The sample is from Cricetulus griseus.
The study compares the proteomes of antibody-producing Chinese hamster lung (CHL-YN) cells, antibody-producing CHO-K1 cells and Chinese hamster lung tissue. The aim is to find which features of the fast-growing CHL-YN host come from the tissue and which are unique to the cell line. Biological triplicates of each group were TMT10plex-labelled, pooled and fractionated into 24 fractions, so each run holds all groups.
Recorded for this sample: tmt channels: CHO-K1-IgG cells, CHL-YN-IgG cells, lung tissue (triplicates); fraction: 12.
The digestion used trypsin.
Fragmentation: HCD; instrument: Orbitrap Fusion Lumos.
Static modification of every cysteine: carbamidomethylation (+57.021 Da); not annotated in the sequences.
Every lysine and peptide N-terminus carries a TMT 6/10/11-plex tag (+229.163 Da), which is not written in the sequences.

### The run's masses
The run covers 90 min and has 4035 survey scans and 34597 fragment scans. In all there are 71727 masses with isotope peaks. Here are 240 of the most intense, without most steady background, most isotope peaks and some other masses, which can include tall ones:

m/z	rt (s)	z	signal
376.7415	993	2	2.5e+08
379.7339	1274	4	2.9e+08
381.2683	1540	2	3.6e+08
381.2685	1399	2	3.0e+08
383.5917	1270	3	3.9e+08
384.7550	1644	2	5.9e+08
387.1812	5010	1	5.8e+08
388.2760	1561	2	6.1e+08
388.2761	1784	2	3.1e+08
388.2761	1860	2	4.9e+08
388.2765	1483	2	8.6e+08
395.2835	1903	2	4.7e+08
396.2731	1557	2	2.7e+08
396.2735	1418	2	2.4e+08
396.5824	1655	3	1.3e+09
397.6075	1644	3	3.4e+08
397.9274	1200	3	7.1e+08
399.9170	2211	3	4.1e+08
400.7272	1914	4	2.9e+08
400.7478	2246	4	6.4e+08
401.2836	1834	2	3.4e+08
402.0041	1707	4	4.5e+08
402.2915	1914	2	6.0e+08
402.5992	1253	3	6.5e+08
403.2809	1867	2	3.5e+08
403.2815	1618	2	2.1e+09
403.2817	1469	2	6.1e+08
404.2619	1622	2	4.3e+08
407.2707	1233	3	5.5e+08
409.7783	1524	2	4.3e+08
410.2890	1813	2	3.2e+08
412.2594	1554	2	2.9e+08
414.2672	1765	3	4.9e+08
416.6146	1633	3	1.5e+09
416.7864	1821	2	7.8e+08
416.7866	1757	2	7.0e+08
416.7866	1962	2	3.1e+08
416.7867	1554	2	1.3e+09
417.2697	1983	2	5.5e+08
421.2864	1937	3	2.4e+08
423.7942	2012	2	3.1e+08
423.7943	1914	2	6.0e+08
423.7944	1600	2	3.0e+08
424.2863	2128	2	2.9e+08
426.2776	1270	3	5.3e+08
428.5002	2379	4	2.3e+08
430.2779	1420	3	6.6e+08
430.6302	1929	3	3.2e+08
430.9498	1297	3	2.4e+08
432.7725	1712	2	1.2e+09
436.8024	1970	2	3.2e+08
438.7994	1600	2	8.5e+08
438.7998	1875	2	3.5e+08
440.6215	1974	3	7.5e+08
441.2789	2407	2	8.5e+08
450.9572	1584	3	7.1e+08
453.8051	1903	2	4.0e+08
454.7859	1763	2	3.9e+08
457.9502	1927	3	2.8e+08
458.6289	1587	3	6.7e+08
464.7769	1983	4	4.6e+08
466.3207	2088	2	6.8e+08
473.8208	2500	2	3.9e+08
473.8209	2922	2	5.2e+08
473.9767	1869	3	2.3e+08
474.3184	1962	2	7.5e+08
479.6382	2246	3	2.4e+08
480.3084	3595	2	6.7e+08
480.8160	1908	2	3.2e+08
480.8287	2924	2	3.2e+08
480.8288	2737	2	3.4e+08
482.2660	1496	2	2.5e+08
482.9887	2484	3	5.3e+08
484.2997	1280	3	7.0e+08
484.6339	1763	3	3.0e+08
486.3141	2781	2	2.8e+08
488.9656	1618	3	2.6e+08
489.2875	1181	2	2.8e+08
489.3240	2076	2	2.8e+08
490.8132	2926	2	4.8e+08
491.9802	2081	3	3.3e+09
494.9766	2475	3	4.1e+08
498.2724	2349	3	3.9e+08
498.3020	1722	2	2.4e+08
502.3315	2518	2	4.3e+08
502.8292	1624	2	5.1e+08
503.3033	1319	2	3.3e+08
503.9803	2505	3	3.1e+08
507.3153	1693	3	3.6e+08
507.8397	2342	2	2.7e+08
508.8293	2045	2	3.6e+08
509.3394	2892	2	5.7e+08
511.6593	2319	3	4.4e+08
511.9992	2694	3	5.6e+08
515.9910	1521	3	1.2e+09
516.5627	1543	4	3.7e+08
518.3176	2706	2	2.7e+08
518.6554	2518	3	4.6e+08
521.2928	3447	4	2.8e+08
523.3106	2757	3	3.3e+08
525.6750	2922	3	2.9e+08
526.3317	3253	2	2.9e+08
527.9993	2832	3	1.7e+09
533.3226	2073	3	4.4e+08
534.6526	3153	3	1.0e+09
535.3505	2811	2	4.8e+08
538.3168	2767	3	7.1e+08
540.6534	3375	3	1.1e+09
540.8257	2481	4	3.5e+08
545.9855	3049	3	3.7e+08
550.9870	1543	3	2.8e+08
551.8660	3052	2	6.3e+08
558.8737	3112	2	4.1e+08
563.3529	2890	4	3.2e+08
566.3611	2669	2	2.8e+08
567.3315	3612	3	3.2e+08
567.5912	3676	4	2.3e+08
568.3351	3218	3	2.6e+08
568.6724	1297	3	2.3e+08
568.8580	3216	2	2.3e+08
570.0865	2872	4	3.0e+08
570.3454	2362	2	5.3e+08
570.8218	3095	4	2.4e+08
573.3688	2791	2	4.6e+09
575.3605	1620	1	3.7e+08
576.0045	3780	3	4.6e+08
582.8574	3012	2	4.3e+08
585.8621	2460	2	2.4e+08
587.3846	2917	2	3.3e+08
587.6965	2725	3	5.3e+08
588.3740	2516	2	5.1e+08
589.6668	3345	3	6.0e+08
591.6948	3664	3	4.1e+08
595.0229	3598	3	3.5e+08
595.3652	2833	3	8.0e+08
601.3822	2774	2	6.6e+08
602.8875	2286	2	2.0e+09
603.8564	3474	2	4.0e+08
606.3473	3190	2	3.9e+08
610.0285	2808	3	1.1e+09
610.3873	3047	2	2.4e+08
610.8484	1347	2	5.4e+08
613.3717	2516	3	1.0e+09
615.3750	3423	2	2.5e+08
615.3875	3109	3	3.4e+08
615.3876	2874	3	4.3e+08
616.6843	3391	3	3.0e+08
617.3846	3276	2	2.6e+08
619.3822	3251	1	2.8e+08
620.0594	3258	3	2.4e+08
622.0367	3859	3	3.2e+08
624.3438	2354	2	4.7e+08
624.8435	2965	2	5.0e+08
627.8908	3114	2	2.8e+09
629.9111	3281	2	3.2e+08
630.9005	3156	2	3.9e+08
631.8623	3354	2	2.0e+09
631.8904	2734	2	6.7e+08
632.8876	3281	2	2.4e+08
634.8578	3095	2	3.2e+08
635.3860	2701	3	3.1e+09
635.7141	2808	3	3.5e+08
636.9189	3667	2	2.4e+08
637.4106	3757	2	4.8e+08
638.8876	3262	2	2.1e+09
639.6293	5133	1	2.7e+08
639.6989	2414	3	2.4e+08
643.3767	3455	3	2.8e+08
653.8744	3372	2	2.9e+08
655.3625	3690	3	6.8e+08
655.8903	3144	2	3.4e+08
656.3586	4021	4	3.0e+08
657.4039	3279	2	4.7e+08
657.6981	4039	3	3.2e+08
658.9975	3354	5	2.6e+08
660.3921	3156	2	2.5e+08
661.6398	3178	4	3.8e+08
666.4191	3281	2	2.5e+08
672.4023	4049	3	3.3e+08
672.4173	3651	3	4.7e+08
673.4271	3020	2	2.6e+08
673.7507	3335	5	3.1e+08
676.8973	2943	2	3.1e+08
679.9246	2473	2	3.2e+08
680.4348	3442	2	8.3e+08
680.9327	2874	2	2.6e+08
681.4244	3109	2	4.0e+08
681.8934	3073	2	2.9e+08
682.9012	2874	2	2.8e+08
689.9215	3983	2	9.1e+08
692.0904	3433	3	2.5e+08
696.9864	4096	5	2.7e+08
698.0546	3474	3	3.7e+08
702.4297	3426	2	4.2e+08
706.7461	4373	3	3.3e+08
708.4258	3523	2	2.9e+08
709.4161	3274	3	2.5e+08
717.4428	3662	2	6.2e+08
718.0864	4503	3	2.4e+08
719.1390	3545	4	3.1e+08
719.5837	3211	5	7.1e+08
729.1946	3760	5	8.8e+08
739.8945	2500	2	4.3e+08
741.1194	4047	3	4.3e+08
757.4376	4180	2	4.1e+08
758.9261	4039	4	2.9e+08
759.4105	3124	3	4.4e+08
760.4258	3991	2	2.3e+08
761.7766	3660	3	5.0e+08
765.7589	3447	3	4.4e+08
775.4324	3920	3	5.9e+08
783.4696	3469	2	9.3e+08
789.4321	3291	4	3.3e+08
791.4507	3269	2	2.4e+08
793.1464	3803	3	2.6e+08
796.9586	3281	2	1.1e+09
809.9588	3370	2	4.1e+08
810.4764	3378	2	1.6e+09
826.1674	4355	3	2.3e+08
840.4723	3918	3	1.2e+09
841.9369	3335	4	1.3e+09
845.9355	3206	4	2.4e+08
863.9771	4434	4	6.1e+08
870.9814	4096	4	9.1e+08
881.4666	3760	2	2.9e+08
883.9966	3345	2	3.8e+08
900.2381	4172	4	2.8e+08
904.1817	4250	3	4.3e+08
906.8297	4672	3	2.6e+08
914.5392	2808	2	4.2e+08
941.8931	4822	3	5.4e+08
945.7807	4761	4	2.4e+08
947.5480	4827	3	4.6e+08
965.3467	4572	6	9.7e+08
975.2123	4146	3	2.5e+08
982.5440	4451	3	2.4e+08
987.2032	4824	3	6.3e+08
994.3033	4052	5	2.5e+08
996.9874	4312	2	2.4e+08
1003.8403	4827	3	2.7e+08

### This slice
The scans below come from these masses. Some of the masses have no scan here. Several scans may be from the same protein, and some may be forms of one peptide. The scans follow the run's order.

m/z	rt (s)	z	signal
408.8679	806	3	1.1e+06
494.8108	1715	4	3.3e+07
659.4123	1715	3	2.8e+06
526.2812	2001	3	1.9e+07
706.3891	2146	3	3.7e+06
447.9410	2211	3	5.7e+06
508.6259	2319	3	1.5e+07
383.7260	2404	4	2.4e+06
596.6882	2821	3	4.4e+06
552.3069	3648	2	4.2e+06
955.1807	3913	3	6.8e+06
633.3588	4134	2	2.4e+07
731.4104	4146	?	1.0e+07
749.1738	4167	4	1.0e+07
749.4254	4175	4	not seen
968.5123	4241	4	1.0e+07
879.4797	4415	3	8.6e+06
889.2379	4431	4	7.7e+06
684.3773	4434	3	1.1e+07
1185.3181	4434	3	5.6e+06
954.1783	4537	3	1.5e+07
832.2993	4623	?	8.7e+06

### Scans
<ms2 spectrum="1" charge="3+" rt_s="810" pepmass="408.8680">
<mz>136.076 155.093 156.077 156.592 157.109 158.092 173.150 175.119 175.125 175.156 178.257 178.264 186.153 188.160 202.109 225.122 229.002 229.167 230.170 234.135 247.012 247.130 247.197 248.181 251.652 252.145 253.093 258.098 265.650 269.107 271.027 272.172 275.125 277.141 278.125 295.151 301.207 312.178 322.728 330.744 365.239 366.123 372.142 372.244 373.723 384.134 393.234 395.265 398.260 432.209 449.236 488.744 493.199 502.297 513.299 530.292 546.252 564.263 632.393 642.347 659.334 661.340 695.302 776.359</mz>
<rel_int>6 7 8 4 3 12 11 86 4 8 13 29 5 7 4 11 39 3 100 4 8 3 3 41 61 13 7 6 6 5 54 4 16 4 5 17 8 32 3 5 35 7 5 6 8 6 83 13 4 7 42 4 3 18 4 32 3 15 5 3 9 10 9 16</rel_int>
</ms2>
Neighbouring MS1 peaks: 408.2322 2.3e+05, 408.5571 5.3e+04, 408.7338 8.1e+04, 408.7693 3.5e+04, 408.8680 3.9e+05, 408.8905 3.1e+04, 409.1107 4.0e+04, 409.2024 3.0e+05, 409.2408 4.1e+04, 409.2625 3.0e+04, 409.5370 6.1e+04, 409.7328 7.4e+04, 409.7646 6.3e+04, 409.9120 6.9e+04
Rank 1: YHMDHHR
Chance of being right: 99%
Source protein: Sphingolipid delta(4)-desaturase DES1 (Degs1, A0A3L7HKN4)
Marked peaks: 136.076 [immonium Y]; 156.592 [y2++]; 157.109 [y1-H2O+]; 158.092 [y1-NH3+]; 175.119 [y1+]; 225.122 [y3++]; 230.170 [whole tag]; 247.130 [internal HH-CO]; 253.093 [internal DH]; 265.650 [b2++]; 269.107 [internal HM]; 275.125 [internal HH]; 278.125 [y6+++]; 295.151 [y2-NH3+]; 312.178 [y2+]; 365.239 [a1+]; 384.134 [internal HMD]; 393.234 [b1+]; 432.209 [y3-NH3+]; 449.236 [y3+]; 502.297 [a2+]; 530.292 [b2+]; 546.252 [y4-H2O+]; 564.263 [y4+]; 695.302 [y5+]; 776.359 [b4+]

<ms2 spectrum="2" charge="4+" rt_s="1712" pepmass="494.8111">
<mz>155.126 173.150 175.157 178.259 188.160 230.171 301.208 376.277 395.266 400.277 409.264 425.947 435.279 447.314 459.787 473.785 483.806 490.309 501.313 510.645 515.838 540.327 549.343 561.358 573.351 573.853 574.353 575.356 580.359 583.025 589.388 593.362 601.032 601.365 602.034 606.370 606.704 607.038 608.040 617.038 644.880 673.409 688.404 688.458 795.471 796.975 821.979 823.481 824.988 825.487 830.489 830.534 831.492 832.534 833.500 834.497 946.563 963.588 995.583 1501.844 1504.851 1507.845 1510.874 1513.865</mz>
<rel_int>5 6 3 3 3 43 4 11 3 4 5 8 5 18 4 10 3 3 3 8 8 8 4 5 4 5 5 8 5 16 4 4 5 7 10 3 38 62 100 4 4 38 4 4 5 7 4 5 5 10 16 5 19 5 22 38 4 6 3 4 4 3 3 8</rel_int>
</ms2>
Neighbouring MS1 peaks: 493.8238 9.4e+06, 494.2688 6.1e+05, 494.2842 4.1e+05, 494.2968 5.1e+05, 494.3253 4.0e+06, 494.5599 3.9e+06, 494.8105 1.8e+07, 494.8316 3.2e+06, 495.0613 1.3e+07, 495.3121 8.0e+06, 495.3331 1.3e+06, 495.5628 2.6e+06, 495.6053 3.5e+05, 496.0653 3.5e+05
Rank 1: TKEEKPEAK
Chance of being right: 99%
Source protein: Histone deacetylase 1 (Hdac1, G3H942)
Marked peaks: 230.171 [whole tag]; 376.277 [y1+]; 409.264 [b3++]; 435.279 [b5+++]; 447.314 [y2+]; 473.785 [b4++]; 490.309 [prec-H2O++++]; 510.645 [b7+++]; 515.838 [y5++]; 549.343 [y8+++]; 580.359 [y6++]; 644.880 [y7++]; 673.409 [y4+]; 946.563 [b4+]

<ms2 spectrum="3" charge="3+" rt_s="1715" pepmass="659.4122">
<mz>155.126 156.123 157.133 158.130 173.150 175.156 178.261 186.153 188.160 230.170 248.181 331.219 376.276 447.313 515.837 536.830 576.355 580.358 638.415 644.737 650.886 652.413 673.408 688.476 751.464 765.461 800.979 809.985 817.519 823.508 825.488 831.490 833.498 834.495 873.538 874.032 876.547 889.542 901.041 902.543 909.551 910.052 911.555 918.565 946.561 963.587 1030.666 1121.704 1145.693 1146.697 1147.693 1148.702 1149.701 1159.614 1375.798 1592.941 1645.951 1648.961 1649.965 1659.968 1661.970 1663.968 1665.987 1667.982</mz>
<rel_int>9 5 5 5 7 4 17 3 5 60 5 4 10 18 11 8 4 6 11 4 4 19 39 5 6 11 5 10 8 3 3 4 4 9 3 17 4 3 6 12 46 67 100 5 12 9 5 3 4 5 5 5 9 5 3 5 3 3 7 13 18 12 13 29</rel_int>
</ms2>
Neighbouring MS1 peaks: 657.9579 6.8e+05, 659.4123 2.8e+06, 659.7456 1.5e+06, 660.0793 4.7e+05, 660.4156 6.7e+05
Same neutral mass as scan 2, in a different charge state and at about the same time. Shared peaks include that scan's b4+, y1+, y2+, y4+, y5++ and y6++.
Rank 1: TKEEKPEAK
Chance of being right: 99%
Source protein: Histone deacetylase 1 (Hdac1, G3H942)
Marked peaks: 230.170 [whole tag]; 331.219 [b1+]; 376.276 [y1+]; 447.313 [y2+]; 515.837 [y5++]; 576.355 [y3+]; 580.358 [y6++]; 652.413 [b5++]; 673.408 [y4+]; 688.476 [b2+]; 765.461 [b7++]; 800.979 [b8++]; 817.519 [b3+]; 823.508 [y8++]; 918.565 [a4+]; 946.561 [b4+]; 1030.666 [y5+]

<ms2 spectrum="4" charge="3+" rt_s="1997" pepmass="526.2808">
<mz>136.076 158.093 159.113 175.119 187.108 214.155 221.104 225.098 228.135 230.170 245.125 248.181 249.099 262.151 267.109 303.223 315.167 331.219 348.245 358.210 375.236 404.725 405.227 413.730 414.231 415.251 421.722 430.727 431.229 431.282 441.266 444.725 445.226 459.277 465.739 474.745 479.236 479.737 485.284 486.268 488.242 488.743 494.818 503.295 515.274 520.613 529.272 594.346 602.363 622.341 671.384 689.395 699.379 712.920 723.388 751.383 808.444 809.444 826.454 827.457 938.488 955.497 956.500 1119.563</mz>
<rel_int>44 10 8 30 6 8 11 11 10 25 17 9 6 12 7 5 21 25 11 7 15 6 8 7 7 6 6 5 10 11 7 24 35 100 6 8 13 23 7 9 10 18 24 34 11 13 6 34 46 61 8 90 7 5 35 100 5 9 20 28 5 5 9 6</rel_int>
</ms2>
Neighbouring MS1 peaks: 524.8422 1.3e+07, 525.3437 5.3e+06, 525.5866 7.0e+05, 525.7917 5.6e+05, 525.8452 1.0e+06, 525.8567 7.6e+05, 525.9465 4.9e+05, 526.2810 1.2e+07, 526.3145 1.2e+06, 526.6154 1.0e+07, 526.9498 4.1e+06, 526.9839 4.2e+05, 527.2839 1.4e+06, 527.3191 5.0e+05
Rank 1: TQYEHSVQISR
Chance of being right: 99%
Source protein: SEC14-like protein 3 (H671_1g2878, G3I146)
Marked peaks: 136.076 [immonium Y]; 158.093 [y1-NH3+]; 159.113 [internal SV-CO]; 175.119 [y1+]; 187.108 [internal SV]; 225.098 [internal HS]; 228.135 [internal VQ]; 230.170 [whole tag]; 245.125 [y2-NH3+]; 249.099 [internal EH-H2O]; 262.151 [y2+]; 267.109 [internal EH]; 303.223 [a1+]; 315.167 [internal SVQ]; 331.219 [b1+]; 358.210 [y3-NH3+]; 375.236 [y3+]; 404.725 [y7-H2O++]; 413.730 [y7++]; 431.282 [a2+]; 441.266 [b2-H2O+]; 444.725 [b5++]; 459.277 [b2+]; 479.236 [b6-H2O++]; 485.284 [y4-H2O+]; 486.268 [y4-NH3+]; 488.242 [b6++]; 503.295 [y4+]; 594.346 [a3+]; 602.363 [y5+]; 622.341 [b3+]; 671.384 [y6-H2O+]; 689.395 [y6+]; 723.388 [a4+]; 751.383 [b4+]; 808.444 [y7-H2O+]; 826.454 [y7+]; 955.497 [y8+]

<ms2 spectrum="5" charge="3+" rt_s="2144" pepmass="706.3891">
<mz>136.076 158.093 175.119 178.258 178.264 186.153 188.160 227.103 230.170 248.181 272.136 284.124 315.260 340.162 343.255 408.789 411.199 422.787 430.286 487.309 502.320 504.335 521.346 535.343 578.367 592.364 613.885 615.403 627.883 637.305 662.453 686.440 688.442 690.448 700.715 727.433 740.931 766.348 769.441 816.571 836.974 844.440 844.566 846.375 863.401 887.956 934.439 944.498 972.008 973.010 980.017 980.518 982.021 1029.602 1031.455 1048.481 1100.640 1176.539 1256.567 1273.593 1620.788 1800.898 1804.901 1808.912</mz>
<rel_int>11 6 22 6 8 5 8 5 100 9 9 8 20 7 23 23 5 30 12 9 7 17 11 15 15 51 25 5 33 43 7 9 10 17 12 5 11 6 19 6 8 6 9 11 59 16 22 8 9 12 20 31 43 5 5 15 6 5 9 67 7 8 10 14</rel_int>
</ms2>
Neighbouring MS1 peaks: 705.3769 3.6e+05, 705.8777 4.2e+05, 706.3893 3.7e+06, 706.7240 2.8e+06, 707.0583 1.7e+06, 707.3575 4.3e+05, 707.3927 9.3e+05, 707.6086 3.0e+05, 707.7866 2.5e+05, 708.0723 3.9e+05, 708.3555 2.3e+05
Rank 1: LSGKPQNAPEGYQNR
Chance of being right: 99%
Source protein: Cell division cycle protein 20 homolog (Cdc20, G3HFH2)
Marked peaks: 136.076 [immonium Y]; 158.093 [y1-NH3+]; 175.119 [y1+]; 227.103 [internal PE]; 230.170 [whole tag]; 272.136 [y2-NH3+]; 284.124 [internal PEG]; 315.260 [a1+]; 340.162 [internal PQN]; 343.255 [b1+]; 411.199 [internal PQNA]; 422.787 [b4++]; 430.286 [b2+]; 487.309 [b3+]; 502.320 [internal SGK]; 535.343 [b6++]; 592.364 [b7++]; 627.883 [b8++]; 637.305 [y5+]; 700.715 [prec-NH3+++]; 740.931 [b10++]; 766.348 [y6+]; 769.441 [b11++]; 816.571 [a4+]; 844.440 [y13++]; 844.566 [b4+]; 846.375 [y7-NH3+]; 863.401 [y7+]; 887.956 [y14++]; 934.439 [y8+]; 1031.455 [y9-NH3+]; 1048.481 [y9+]; 1176.539 [y10+]; 1256.567 [y11-NH3+]; 1273.593 [y11+]

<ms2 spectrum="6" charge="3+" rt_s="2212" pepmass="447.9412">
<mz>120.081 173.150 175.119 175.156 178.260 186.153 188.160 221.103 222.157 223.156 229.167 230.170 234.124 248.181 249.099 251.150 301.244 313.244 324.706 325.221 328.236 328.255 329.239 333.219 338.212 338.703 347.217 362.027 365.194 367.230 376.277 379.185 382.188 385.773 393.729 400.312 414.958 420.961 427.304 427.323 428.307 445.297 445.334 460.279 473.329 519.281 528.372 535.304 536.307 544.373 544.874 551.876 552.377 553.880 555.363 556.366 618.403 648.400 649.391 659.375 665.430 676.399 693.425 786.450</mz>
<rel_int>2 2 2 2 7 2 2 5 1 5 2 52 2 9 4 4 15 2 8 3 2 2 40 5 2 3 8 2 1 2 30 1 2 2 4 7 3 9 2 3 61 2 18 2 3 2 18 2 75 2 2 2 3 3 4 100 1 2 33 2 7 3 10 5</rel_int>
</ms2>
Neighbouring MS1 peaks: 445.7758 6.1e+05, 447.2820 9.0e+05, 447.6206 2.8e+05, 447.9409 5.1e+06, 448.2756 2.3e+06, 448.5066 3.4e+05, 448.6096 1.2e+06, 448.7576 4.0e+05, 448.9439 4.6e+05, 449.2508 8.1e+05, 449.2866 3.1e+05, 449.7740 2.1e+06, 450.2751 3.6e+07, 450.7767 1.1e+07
Rank 1: VVQHLCK
Chance of being right: 99%
Source protein: Protein THEM6 (Them6, G3I916)
Marked peaks: 223.156 [internal HL-CO]; 230.170 [whole tag]; 251.150 [internal HL]; 301.244 [a1+]; 329.239 [b1+]; 338.212 [b4-H2O++]; 338.703 [b4-NH3++]; 347.217 [b4++]; 365.194 [internal VQH]; 376.277 [y1+]; 393.729 [y4++]; 400.312 [a2+]; 428.307 [b2+]; 519.281 [y2-NH3+]; 528.372 [a3+]; 536.307 [y2+]; 556.366 [b3+]; 649.391 [y3+]; 665.430 [a4+]; 676.399 [b4-NH3+]; 693.425 [b4+]; 786.450 [y4+]

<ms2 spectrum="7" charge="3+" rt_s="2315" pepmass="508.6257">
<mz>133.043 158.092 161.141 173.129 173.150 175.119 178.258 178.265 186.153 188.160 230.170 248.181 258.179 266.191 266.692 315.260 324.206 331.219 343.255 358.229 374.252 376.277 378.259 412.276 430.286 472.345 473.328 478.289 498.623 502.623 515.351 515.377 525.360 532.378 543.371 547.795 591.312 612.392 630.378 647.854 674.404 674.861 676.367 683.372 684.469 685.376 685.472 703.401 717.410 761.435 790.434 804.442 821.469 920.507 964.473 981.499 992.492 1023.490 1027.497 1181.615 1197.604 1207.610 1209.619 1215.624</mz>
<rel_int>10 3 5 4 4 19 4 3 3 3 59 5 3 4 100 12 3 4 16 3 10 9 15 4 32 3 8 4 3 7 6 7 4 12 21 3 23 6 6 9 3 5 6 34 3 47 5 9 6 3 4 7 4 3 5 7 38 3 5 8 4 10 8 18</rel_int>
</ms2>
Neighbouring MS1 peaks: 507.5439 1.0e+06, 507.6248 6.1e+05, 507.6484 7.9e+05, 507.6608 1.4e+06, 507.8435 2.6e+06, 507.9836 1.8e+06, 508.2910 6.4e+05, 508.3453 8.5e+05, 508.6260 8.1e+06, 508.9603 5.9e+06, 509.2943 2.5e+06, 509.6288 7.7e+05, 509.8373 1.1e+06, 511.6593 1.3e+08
Rank 1: ISICSSDKR
Chance of being right: 99%
Source protein: Histone deacetylase 1 (Hdac1, G3H942)
Marked peaks: 133.043 [immonium C(cam)]; 158.092 [y1-NH3+]; 175.119 [y1+]; 230.170 [whole tag]; 258.179 [y2-NH3++]; 266.692 [y2++]; 315.260 [a1+]; 324.206 [y3++]; 343.255 [b1+]; 412.276 [b2-H2O+]; 430.286 [b2+]; 502.623 [prec-H2O+++]; 515.351 [y2-NH3+]; 515.377 [a3+]; 525.360 [b3-H2O+]; 532.378 [y2+]; 543.371 [b3+]; 547.795 [y7++]; 591.312 [y8++]; 630.378 [y3-NH3+]; 703.401 [b4+]; 717.410 [y4-NH3+]; 790.434 [b5+]; 804.442 [y5-NH3+]; 821.469 [y5+]; 964.473 [y6-NH3+]; 981.499 [y6+]; 992.492 [b7+]; 1181.615 [y8+]

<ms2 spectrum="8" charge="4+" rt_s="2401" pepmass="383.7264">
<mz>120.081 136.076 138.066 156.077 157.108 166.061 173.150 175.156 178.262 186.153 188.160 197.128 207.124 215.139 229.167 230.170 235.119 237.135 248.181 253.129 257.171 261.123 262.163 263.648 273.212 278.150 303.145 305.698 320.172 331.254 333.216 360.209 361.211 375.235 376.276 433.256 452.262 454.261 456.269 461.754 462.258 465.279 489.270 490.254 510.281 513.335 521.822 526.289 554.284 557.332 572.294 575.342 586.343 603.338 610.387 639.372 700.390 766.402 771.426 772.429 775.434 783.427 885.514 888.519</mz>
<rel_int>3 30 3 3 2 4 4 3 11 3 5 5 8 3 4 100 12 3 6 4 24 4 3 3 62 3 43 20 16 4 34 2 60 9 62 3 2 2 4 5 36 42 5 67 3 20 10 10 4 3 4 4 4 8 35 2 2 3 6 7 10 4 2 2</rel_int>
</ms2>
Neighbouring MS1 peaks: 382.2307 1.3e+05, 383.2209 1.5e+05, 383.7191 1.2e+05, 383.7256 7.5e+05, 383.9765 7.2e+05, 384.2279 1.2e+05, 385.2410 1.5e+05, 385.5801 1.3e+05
Rank 1: MEIYRPHK
Chance of being right: 99%
Source protein: Histone deacetylase 1 (Hdac1, G3H942)
Marked peaks: 136.076 [immonium Y]; 207.124 [internal PH-CO]; 230.170 [whole tag]; 235.119 [internal PH]; 257.171 [y2++]; 305.698 [y3++]; 320.172 [internal YR]; 333.216 [a1+]; 361.211 [b1+]; 375.235 [y4-NH3++]; 376.276 [y1+]; 433.256 [internal IYR]; 461.754 [b5++]; 462.258 [a2+]; 465.279 [y5++]; 490.254 [b2+]; 510.281 [b6++]; 513.335 [y2+]; 521.822 [y6++]; 554.284 [internal YRPH]; 575.342 [a3+]; 586.343 [y7++]; 603.338 [b3+]; 610.387 [y3+]; 766.402 [b4+]

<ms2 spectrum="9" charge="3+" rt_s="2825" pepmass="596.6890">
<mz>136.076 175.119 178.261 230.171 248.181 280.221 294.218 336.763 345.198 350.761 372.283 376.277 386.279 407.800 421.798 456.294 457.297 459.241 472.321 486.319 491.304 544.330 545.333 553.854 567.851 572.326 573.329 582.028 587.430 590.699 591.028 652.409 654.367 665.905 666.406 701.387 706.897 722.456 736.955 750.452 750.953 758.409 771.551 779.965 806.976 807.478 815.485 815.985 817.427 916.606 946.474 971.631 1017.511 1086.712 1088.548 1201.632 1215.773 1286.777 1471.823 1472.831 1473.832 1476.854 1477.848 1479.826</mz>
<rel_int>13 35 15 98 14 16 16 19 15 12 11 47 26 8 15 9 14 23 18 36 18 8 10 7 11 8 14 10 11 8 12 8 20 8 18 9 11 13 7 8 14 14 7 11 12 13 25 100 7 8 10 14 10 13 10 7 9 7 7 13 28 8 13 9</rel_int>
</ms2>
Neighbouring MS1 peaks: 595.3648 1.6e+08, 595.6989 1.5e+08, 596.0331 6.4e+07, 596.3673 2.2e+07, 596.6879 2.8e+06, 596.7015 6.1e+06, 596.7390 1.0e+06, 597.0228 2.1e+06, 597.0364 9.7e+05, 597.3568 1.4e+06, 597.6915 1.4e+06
Rank 1: KIAAEYYDK
Chance of being right: 99%
Source protein: Sphingolipid delta(4)-desaturase DES1 (Degs1, A0A3L7HKN4)
Marked peaks: 136.076 [immonium Y]; 230.171 [whole tag]; 294.218 [b1++]; 350.761 [b2++]; 376.277 [y1+]; 386.279 [b3++]; 421.798 [b4++]; 486.319 [b5++]; 491.304 [y2+]; 567.851 [b6++]; 587.430 [b1+]; 654.367 [y3+]; 706.897 [b8++]; 771.551 [b3+]; 817.427 [y4+]; 946.474 [y5+]; 971.631 [b5+]; 1017.511 [y6+]; 1088.548 [y7+]; 1201.632 [y8+]

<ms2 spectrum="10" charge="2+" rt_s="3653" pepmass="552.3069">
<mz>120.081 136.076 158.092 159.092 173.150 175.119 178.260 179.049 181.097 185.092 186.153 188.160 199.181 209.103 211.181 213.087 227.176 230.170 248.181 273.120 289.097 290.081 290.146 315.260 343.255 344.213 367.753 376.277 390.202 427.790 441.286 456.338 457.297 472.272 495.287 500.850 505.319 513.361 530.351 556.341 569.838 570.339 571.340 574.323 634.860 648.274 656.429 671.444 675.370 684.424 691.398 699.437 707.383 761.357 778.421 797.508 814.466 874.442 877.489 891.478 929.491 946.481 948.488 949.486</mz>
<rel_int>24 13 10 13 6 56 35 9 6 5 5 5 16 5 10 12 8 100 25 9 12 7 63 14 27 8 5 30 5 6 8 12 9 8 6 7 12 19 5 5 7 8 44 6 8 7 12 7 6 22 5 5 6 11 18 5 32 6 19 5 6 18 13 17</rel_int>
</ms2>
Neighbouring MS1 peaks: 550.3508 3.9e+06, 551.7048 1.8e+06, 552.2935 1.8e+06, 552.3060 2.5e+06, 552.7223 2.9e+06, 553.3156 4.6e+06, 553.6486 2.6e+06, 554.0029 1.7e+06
Rank 1: LLGWDDR
Chance of being right: 99%
Source protein: Protein THEM6 (Them6, G3I916)
Marked peaks: 158.092 [y1-NH3+]; 159.092 [immonium W]; 175.119 [y1+]; 230.170 [whole tag]; 273.120 [y2-NH3+]; 290.146 [y2+]; 315.260 [a1+]; 343.255 [b1+]; 456.338 [b2+]; 513.361 [b3+]; 648.274 [y5+]; 671.444 [a4+]; 699.437 [b4+]; 761.357 [y6+]; 814.466 [b5+]; 929.491 [b6+]

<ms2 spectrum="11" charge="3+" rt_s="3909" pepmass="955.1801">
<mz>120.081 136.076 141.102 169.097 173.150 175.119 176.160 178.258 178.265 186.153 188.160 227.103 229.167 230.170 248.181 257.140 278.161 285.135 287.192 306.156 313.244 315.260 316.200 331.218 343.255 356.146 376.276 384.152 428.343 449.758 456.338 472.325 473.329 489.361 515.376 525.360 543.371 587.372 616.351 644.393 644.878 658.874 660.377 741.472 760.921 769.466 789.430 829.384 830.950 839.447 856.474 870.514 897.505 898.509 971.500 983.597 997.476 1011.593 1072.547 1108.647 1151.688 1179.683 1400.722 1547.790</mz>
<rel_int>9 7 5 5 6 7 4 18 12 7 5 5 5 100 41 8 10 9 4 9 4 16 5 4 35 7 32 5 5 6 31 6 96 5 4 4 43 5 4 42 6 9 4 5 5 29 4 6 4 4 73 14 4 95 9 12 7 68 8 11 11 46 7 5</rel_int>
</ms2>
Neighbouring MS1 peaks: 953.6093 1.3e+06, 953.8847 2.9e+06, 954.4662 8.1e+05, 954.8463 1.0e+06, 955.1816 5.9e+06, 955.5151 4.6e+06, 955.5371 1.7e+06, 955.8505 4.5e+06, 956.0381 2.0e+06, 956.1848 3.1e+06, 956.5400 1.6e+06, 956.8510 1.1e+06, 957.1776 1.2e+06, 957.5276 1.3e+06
Rank 1: LISPEELPAHFGGTLTDPDGNPK
Chance of being right: 99%
Source protein: SEC14-like protein 3 (H671_1g2878, G3I146)
Marked peaks: 120.081 [immonium F]; 141.102 [internal PA-CO]; 169.097 [internal PA]; 227.103 [internal PE]; 230.170 [whole tag]; 257.140 [internal HF-CO]; 285.135 [internal HF]; 306.156 [internal PAH]; 315.260 [a1+]; 343.255 [b1+]; 356.146 [internal PEE]; 376.276 [y1+]; 384.152 [internal PDGN]; 428.343 [a2+]; 456.338 [b2+]; 473.329 [y2+]; 515.376 [a3+]; 525.360 [b3-H2O+]; 543.371 [b3+]; 587.372 [y3+]; 644.393 [y4+]; 658.874 [b10++]; 741.472 [a5+]; 760.921 [b12++]; 769.466 [b5+]; 789.430 [b13++]; 830.950 [b14-H2O++]; 839.447 [y6-NH3+]; 856.474 [y6+]; 870.514 [a6+]; 898.509 [b6+]; 971.500 [y7+]; 983.597 [a7+]; 1011.593 [b7+]; 1072.547 [y8+]; 1108.647 [b8+]; 1151.688 [a9+]; 1179.683 [b9+]; 1400.722 [y12+]; 1547.790 [y13+]

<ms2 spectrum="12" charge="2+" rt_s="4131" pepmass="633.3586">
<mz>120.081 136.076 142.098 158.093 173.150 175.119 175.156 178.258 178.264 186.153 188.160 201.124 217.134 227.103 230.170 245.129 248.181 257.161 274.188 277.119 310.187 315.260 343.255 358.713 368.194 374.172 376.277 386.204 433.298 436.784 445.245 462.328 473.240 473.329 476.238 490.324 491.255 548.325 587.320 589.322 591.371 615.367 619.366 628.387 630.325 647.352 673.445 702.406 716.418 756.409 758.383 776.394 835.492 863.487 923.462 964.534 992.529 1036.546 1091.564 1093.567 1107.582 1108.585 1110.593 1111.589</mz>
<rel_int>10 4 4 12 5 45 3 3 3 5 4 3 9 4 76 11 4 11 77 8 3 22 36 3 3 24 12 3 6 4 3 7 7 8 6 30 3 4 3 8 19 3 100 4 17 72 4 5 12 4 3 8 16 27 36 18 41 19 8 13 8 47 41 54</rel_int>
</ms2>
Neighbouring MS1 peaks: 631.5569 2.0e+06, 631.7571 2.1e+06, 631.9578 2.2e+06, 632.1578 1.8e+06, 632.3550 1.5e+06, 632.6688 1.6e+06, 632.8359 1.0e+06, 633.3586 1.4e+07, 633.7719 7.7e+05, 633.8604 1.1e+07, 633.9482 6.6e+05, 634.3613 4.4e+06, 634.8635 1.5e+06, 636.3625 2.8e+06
Rank 1: LFEPFEVR
Chance of being right: 99%
Source protein: Protein THEM6 (Them6, G3I916)
Marked peaks: 120.081 [immonium F]; 158.093 [y1-NH3+]; 175.119 [y1+]; 217.134 [internal PF-CO]; 227.103 [internal EP]; 230.170 [whole tag]; 245.129 [internal PF]; 257.161 [y2-NH3+]; 274.188 [y2+]; 277.119 [internal FE]; 315.260 [a1+]; 343.255 [b1+]; 374.172 [internal FEP]; 386.204 [y3-NH3+]; 462.328 [a2+]; 473.240 [internal PFEV]; 490.324 [b2+]; 591.371 [a3+]; 619.366 [b3+]; 630.325 [y5-NH3+]; 647.352 [y5+]; 716.418 [b4+]; 758.383 [y6-H2O+]; 776.394 [y6+]; 835.492 [a5+]; 863.487 [b5+]; 923.462 [y7+]; 964.534 [a6+]; 992.529 [b6+]

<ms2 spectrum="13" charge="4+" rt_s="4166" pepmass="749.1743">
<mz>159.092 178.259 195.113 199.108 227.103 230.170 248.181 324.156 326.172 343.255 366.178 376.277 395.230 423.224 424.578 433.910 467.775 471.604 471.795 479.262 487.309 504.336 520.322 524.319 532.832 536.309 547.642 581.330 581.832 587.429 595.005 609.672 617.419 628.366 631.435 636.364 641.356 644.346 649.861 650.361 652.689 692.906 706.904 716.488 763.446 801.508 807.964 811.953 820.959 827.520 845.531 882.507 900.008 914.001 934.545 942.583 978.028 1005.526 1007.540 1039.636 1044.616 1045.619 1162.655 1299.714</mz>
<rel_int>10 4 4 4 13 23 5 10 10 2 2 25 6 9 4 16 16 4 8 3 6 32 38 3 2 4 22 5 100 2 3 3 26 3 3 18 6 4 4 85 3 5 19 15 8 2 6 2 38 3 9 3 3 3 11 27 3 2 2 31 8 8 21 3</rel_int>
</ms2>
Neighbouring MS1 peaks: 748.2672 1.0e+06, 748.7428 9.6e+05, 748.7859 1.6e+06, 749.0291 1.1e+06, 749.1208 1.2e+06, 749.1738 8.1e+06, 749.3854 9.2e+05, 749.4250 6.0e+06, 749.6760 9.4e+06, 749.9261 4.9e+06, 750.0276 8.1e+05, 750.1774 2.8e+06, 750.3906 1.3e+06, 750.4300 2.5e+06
Rank 1: KTMDIDHILDWQPPEVIQK
Chance of being right: 99%
Source protein: SEC14-like protein 3 (H671_1g2878, G3I146)
Marked peaks: 159.092 [immonium W]; 195.113 [internal PP]; 199.108 [internal PE-CO]; 227.103 [internal PE]; 230.170 [whole tag]; 324.156 [internal PPE]; 326.172 [internal PEV]; 366.178 [internal IDH]; 376.277 [y1+]; 423.224 [internal PPEV]; 433.910 [b7+++]; 467.775 [b4++]; 471.604 [b8+++]; 471.795 [y6++]; 479.262 [internal IDHI]; 487.309 [y2-NH3+]; 504.336 [y2+]; 520.322 [y7++]; 524.319 [b5++]; 536.309 [internal PPEVI]; 547.642 [b10+++]; 581.832 [b6++]; 587.429 [b1+]; 609.672 [b11+++]; 617.419 [y3+]; 641.356 [b7-H2O++]; 650.361 [b7++]; 706.904 [b8++]; 716.488 [y4+]; 763.446 [b9++]; 801.508 [b3-H2O+]; 811.953 [b10-H2O++]; 820.959 [b10++]; 827.520 [y5-H2O+]; 845.531 [y5+]; 914.001 [b11++]; 934.545 [b4+]; 942.583 [y6+]; 978.028 [b12++]; 1039.636 [y7+]; 1162.655 [b6+]; 1299.714 [b7+]

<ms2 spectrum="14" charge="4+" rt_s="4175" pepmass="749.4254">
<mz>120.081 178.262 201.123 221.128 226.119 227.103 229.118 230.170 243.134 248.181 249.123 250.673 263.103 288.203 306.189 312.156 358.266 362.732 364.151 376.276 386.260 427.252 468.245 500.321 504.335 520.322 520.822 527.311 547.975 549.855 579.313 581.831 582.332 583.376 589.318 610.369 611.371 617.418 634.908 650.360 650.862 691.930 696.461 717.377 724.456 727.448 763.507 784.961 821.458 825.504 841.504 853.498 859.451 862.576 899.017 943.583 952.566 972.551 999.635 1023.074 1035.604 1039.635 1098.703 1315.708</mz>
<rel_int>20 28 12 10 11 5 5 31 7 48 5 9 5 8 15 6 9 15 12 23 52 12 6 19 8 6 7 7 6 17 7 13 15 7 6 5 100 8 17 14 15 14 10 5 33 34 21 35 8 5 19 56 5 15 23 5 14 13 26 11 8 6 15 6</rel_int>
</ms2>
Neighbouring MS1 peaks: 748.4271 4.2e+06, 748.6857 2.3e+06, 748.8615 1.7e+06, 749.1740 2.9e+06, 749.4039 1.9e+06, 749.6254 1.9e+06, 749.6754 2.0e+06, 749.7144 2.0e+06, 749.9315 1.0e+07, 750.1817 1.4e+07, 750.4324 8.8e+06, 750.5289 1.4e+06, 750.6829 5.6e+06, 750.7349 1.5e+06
Rank 1: KTMDIDHILDWQPPEVIQK isolated at M+1
Chance of being right: 85%
Source protein: SEC14-like protein 3 (H671_1g2878, G3I146)
Marked peaks: 230.170 [whole tag]; 358.266 [y1-H2O+]; 376.276 [y1+]; 504.335 [y2+]; 520.322 [y7++]; 520.822 [y7++ 13C]; 581.831 [b6++]; 582.332 [b6++ 13C]; 617.418 [y3+]; 650.360 [b7++]; 650.862 [b7++ 13C]; 1039.635 [y7+]

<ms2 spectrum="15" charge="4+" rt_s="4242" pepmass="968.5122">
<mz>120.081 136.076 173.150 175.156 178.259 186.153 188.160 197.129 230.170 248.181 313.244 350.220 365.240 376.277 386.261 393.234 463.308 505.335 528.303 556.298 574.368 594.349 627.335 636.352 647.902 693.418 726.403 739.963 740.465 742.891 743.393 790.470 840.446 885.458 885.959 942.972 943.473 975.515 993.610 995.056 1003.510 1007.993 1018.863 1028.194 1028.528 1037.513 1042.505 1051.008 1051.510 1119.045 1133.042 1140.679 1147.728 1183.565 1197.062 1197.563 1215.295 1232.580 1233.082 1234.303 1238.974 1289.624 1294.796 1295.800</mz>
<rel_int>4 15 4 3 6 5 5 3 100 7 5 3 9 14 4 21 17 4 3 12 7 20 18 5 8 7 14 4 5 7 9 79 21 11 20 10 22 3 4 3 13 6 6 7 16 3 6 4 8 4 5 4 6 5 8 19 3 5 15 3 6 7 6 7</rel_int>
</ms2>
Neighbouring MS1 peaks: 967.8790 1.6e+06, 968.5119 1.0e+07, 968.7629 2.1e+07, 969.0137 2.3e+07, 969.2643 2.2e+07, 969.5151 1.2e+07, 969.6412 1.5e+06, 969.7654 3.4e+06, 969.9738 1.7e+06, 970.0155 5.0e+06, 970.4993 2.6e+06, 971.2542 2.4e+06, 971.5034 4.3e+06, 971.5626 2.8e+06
Rank 1: YYAVNYPLRDGIDDESYEAIFKPVMSK
Chance of being right: 99%
Source protein: Histone deacetylase 1 (Hdac1, G3H942)
Marked peaks: 120.081 [immonium F]; 136.076 [immonium Y]; 197.129 [internal PV]; 230.170 [whole tag]; 365.240 [a1+]; 376.277 [y1+]; 393.234 [b1+]; 463.308 [y2+]; 505.335 [internal FK]; 528.303 [a2+]; 556.298 [b2+]; 574.368 [y6++]; 594.349 [y3+]; 627.335 [b3+]; 647.902 [y7++]; 693.418 [y4+]; 726.403 [b4+]; 739.963 [y9++]; 740.465 [y9++ 13C]; 742.891 [b10++]; 743.393 [b10++ 13C]; 790.470 [y5+]; 840.446 [b5+]; 885.458 [b13++]; 885.959 [b13++ 13C]; 942.972 [b14++]; 975.515 [a6+]; 1003.510 [b6+]; 1042.505 [b16-NH3++]; 1051.008 [b16++]; 1051.510 [b16++ 13C]; 1147.728 [y6+]; 1197.062 [b18++]; 1197.563 [b18++ 13C]; 1232.580 [b19++]; 1233.082 [b19++ 13C]; 1294.796 [y7+]; 1295.800 [y7+ 13C]

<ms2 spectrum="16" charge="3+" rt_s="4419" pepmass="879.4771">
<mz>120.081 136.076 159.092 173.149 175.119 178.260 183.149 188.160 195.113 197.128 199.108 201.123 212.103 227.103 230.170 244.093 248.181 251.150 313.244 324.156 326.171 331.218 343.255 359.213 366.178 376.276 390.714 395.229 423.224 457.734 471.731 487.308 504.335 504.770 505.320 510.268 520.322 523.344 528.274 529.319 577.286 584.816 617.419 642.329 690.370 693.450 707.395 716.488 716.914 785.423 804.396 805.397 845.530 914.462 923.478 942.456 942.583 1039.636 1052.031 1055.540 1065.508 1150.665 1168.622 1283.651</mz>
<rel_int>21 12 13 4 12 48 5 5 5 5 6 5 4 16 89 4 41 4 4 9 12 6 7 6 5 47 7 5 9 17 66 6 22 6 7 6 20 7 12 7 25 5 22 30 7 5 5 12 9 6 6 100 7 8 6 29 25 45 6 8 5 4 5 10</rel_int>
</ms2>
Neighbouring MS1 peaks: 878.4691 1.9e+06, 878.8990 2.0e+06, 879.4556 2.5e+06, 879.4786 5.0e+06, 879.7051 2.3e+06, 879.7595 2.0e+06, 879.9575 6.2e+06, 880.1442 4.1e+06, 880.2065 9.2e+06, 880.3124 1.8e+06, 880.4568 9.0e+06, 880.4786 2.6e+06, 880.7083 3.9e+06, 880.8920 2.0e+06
Compared with scan 13, the neutral mass is about 357.26 Da lighter. The peaks in common include scan 13's y1+, y2+, y3+, y4+, y5+, y6+, y7+ and y7++. Moved by the same mass, divided by the ion's charge: that scan's b4+ to 577.286 (b3+ here), b6+ to 805.397 (b5+ here), b7+ to 942.456 (b6+ here), b7++ to 471.731 (b6++ here), b8++ to 528.274 (b7++ here).
Rank 1: TMDIDHILDWQPPEVIQK
Chance of being right: 99%
Source protein: SEC14-like protein 3 (H671_1g2878, G3I146)
Marked peaks: 159.092 [immonium W]; 195.113 [internal PP]; 199.108 [internal PE-CO]; 227.103 [internal PE]; 230.170 [whole tag]; 251.150 [internal HI]; 324.156 [internal PPE]; 326.171 [internal PEV]; 331.218 [b1+]; 366.178 [internal IDH]; 376.276 [y1+]; 423.224 [internal PPEV]; 471.731 [b6++]; 487.308 [y2-NH3+]; 504.335 [y2+]; 520.322 [y7++]; 528.274 [b7++]; 577.286 [b3+]; 584.816 [b8++]; 617.419 [y3+]; 642.329 [b9++]; 690.370 [b4+]; 716.488 [y4+]; 805.397 [b5+]; 845.530 [y5+]; 914.462 [a6+]; 942.456 [b6+]; 942.583 [y6+]; 1039.636 [y7+]; 1055.540 [b7+]; 1150.665 [y8-NH3+]; 1168.622 [b8+]; 1283.651 [b9+]

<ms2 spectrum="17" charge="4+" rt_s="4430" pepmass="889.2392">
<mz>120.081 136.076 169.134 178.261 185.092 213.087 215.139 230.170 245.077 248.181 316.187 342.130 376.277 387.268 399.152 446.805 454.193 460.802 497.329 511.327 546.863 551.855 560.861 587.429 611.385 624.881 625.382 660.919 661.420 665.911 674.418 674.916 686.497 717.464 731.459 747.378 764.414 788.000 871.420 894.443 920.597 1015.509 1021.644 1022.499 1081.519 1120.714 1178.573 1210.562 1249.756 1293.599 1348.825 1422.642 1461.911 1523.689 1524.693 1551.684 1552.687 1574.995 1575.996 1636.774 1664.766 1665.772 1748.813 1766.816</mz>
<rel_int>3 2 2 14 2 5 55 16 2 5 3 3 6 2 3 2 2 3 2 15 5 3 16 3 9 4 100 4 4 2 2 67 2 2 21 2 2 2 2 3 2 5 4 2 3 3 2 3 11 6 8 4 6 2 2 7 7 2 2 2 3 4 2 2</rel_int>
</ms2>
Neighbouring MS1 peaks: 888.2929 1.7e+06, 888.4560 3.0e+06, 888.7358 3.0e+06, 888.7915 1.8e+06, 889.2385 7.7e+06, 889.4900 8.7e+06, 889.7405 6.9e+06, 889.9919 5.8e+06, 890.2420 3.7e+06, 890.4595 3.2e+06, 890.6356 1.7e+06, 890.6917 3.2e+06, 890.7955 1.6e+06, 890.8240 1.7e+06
Rank 1: KVSFTVEVLLPDEGMQKYDEELTPV
Chance of being right: 99%
Source protein: SEC14-like protein 3 (H671_1g2878, G3I146)
Marked peaks: 120.081 [immonium F]; 136.076 [immonium Y]; 185.092 [internal PD-CO]; 213.087 [internal PD]; 215.139 [y2+]; 230.170 [whole tag]; 245.077 [internal DE]; 316.187 [y3+]; 342.130 [internal PDE]; 387.268 [b3++]; 399.152 [internal PDEG]; 460.802 [b4++]; 511.327 [b5++]; 551.855 [b6-H2O++]; 560.861 [b6++]; 587.429 [b1+]; 625.382 [b7++]; 665.911 [b8-H2O++]; 674.916 [b8++]; 686.497 [b2+]; 731.459 [b9++]; 764.414 [internal QKYD]; 788.000 [b10++]; 920.597 [b4+]; 1021.644 [b5+]; 1120.714 [b6+]; 1249.756 [b7+]; 1348.825 [b8+]; 1461.911 [b9+]; 1574.995 [b10+]; 1575.996 [b10+ 13C]

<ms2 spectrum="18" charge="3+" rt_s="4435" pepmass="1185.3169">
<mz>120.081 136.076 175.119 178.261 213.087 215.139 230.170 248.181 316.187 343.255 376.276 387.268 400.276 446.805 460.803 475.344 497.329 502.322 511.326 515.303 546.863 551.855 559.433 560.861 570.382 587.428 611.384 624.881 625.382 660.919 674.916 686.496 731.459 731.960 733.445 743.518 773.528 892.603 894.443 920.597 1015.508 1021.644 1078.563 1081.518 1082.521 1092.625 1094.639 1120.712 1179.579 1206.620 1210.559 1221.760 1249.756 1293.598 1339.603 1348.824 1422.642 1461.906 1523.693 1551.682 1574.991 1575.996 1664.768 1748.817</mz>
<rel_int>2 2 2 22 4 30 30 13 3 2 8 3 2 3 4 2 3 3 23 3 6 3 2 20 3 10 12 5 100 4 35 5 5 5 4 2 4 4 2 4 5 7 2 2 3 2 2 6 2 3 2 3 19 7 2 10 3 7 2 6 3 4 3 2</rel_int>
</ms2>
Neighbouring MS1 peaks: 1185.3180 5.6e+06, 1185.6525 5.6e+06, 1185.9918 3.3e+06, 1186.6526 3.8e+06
Same neutral mass as scan 17, in a different charge state and at about the same time. The peaks in common include that scan's b7++, b8+, b8++, b9+, b9++, b10+, y2+ and y3+.
Rank 1: KVSFTVEVLLPDEGMQKYDEELTPV
Chance of being right: 99%
Source protein: SEC14-like protein 3 (H671_1g2878, G3I146)
Marked peaks: 120.081 [immonium F]; 136.076 [immonium Y]; 213.087 [internal PD]; 215.139 [y2+]; 230.170 [whole tag]; 316.187 [y3+]; 387.268 [b3++]; 460.803 [b4++]; 502.322 [b5-H2O++]; 511.326 [b5++]; 551.855 [b6-H2O++]; 559.433 [a1+]; 560.861 [b6++]; 587.428 [b1+]; 625.382 [b7++]; 674.916 [b8++]; 686.496 [b2+]; 731.459 [b9++]; 731.960 [b9++ 13C]; 773.528 [b3+]; 892.603 [a4+]; 920.597 [b4+]; 1021.644 [b5+]; 1120.712 [b6+]; 1221.760 [a7+]; 1249.756 [b7+]; 1348.824 [b8+]; 1461.906 [b9+]; 1574.991 [b10+]; 1575.996 [b10+ 13C]

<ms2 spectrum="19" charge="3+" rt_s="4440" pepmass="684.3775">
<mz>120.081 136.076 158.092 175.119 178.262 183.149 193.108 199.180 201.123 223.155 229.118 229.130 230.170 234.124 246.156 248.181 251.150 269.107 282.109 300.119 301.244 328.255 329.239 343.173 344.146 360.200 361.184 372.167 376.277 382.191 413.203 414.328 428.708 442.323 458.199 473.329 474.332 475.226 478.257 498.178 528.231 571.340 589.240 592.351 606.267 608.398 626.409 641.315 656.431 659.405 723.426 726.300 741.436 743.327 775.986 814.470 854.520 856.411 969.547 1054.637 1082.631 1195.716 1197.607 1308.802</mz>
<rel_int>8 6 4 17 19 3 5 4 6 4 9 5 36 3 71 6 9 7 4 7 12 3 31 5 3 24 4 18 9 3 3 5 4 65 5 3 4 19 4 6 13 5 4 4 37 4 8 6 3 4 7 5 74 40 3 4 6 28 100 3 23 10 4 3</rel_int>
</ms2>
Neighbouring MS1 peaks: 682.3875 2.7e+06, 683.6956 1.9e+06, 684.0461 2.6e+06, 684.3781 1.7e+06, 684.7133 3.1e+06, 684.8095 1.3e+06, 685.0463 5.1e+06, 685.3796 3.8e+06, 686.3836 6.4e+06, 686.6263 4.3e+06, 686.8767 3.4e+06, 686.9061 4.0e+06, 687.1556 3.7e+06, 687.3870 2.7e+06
Rank 1: VLPSDLDLLLHMNN[Deamidated]AR
Chance of being right: 60%
Runners-up: VLPSDLDLLLHMN[Deamidated]NAR - 35%
Same sequence; the site is what is uncertain.
Source protein: Protein THEM6 (Them6, G3I916)
Marked peaks, assuming the first: 158.092 [y1-NH3+]; 175.119 [y1+]; 201.123 [internal DL-CO]; 223.155 [internal LH-CO]; 229.118 [internal DL]; 229.130 [y2-NH3+]; 230.170 [whole tag]; 246.156 [y2+]; 251.150 [internal LH]; 269.107 [internal HM]; 282.109 [internal PSD-H2O]; 300.119 [internal PSD]; 301.244 [a1+]; 329.239 [b1+]; 343.173 [y3-H2O+]; 344.146 [internal DLD]; 361.184 [y3+]; 372.167 [y6++]; 382.191 [internal LHM]; 413.203 [internal LPSD]; 414.328 [a2+]; 428.708 [y7++]; 442.323 [b2+]; 458.199 [y4-NH3+]; 475.226 [y4+]; 498.178 [internal HMNN[Deamidated]]; 528.231 [internal PSDLD]; 589.240 [y5-NH3+]; 606.267 [y5+]; 608.398 [b4-H2O+]; 626.409 [b4+]; 641.315 [internal PSDLDL]; 726.300 [y6-NH3+]; 741.436 [b5+]; 743.327 [y6+]; 854.520 [b6+]; 856.411 [y7+]; 969.547 [b7+]; 1054.637 [a8+]; 1082.631 [b8+]; 1195.716 [b9+]; 1197.607 [y10+]; 1308.802 [b10+]

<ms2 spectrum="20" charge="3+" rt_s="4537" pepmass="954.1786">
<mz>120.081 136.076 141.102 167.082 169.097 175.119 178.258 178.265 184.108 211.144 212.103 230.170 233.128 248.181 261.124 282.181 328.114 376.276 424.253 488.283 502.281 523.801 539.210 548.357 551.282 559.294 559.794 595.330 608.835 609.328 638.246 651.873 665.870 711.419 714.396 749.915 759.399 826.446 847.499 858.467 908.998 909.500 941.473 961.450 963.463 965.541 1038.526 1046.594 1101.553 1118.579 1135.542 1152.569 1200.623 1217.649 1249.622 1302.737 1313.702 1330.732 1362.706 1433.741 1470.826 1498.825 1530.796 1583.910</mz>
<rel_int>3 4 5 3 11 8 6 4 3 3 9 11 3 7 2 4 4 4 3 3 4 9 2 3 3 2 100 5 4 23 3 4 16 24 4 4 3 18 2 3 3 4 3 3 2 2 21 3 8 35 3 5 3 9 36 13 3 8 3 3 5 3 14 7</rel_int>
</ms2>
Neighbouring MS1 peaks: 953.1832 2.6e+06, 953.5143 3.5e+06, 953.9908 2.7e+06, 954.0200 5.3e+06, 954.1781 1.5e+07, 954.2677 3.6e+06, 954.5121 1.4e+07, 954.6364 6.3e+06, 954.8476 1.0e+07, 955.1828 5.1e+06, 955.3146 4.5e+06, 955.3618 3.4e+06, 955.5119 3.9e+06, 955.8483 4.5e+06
Rank 1: FRENVQDVLPALPNPDDYFLLR
Chance of being right: 99%
Source protein: SEC14-like protein 3 (H671_1g2878, G3I146)
Marked peaks: 120.081 [immonium F]; 136.076 [immonium Y]; 141.102 [internal PA-CO]; 169.097 [internal PA]; 175.119 [y1+]; 184.108 [internal PN-CO]; 211.144 [internal LP]; 212.103 [internal PN]; 230.170 [whole tag]; 282.181 [internal LPA]; 328.114 [internal PDD]; 502.281 [b6++]; 539.210 [internal PNPDD]; 548.357 [y4+]; 551.282 [b7-NH3++]; 559.794 [b7++]; 609.328 [b8++]; 638.246 [internal PDDYF]; 665.870 [b9++]; 711.419 [y5+]; 714.396 [b10++]; 749.915 [b11++]; 759.399 [b4-NH3+]; 826.446 [y6+]; 858.467 [b5-NH3+]; 941.473 [y7+]; 1038.526 [y8+]; 1101.553 [b7-NH3+]; 1118.579 [b7+]; 1135.542 [y9-NH3+]; 1152.569 [y9+]; 1200.623 [b8-NH3+]; 1217.649 [b8+]; 1249.622 [y10+]; 1302.737 [a9+]; 1313.702 [b9-NH3+]; 1330.732 [b9+]; 1362.706 [y11+]; 1433.741 [y12+]; 1470.826 [a11+]; 1498.825 [b11+]; 1530.796 [y13+]

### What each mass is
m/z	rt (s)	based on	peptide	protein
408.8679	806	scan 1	YHMDHHR	Degs1
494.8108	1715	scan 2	TKEEKPEAK	Hdac1
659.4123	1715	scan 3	TKEEKPEAK	Hdac1
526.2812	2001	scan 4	TQYEHSVQISR	SEC14-like protein 3 (G3I146)
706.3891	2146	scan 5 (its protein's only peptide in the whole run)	LSGKPQNAPEGYQNR	Cdc20 (rests on one peptide)
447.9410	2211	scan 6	VVQHLCK	Them6
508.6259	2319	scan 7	ISICSSDKR	Hdac1
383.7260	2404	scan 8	MEIYRPHK	Hdac1
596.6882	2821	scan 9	KIAAEYYDK	Degs1
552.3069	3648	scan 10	LLGWDDR	Them6
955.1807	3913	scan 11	LISPEELPAHFGGTLTDPDGNPK	SEC14-like protein 3 (G3I146)
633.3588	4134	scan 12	LFEPFEVR	Them6
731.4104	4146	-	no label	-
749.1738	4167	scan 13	KTMDIDHILDWQPPEVIQK	SEC14-like protein 3 (G3I146)
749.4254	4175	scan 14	KTMDIDHILDWQPPEVIQK isolated at M+1	SEC14-like protein 3 (G3I146)
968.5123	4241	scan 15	YYAVNYPLRDGIDDESYEAIFKPVMSK	Hdac1
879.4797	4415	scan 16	TMDIDHILDWQPPEVIQK	SEC14-like protein 3 (G3I146)
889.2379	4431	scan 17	KVSFTVEVLLPDEGMQKYDEELTPV	SEC14-like protein 3 (G3I146)
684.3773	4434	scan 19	VLPSDLDLLLHMNN[Deamidated]AR (site uncertain)	Them6
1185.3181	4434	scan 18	KVSFTVEVLLPDEGMQKYDEELTPV	SEC14-like protein 3 (G3I146)
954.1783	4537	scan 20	FRENVQDVLPALPNPDDYFLLR	SEC14-like protein 3 (G3I146)
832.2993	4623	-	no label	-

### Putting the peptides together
- Scans 1 and 9: 2 peptides of Sphingolipid delta(4)-desaturase DES1 (Degs1, A0A3L7HKN4). These scans cover residues 127-133 and 278-286 of its 323 residues.
- Scans 2, 3, 7, 8 and 15: 4 peptides of Histone deacetylase 1 (Hdac1, G3H942). These scans cover residues 51-58, 221-247, 405-413 and 465-473 of its 482 residues.
- Scans 4, 11, 13, 14, 16, 17, 18 and 20: 6 peptides of SEC14-like protein 3 (H671_1g2878, G3I146). These scans cover residues 19-40, 83-101, 250-272, 295-305 and 395-419 of its 419 residues.
- Scans 6, 10, 12 and 19: 4 peptides of Protein THEM6 (Them6, G3I916). These scans cover residues 54-69, 113-120, 123-129 and 163-169 of its 208 residues.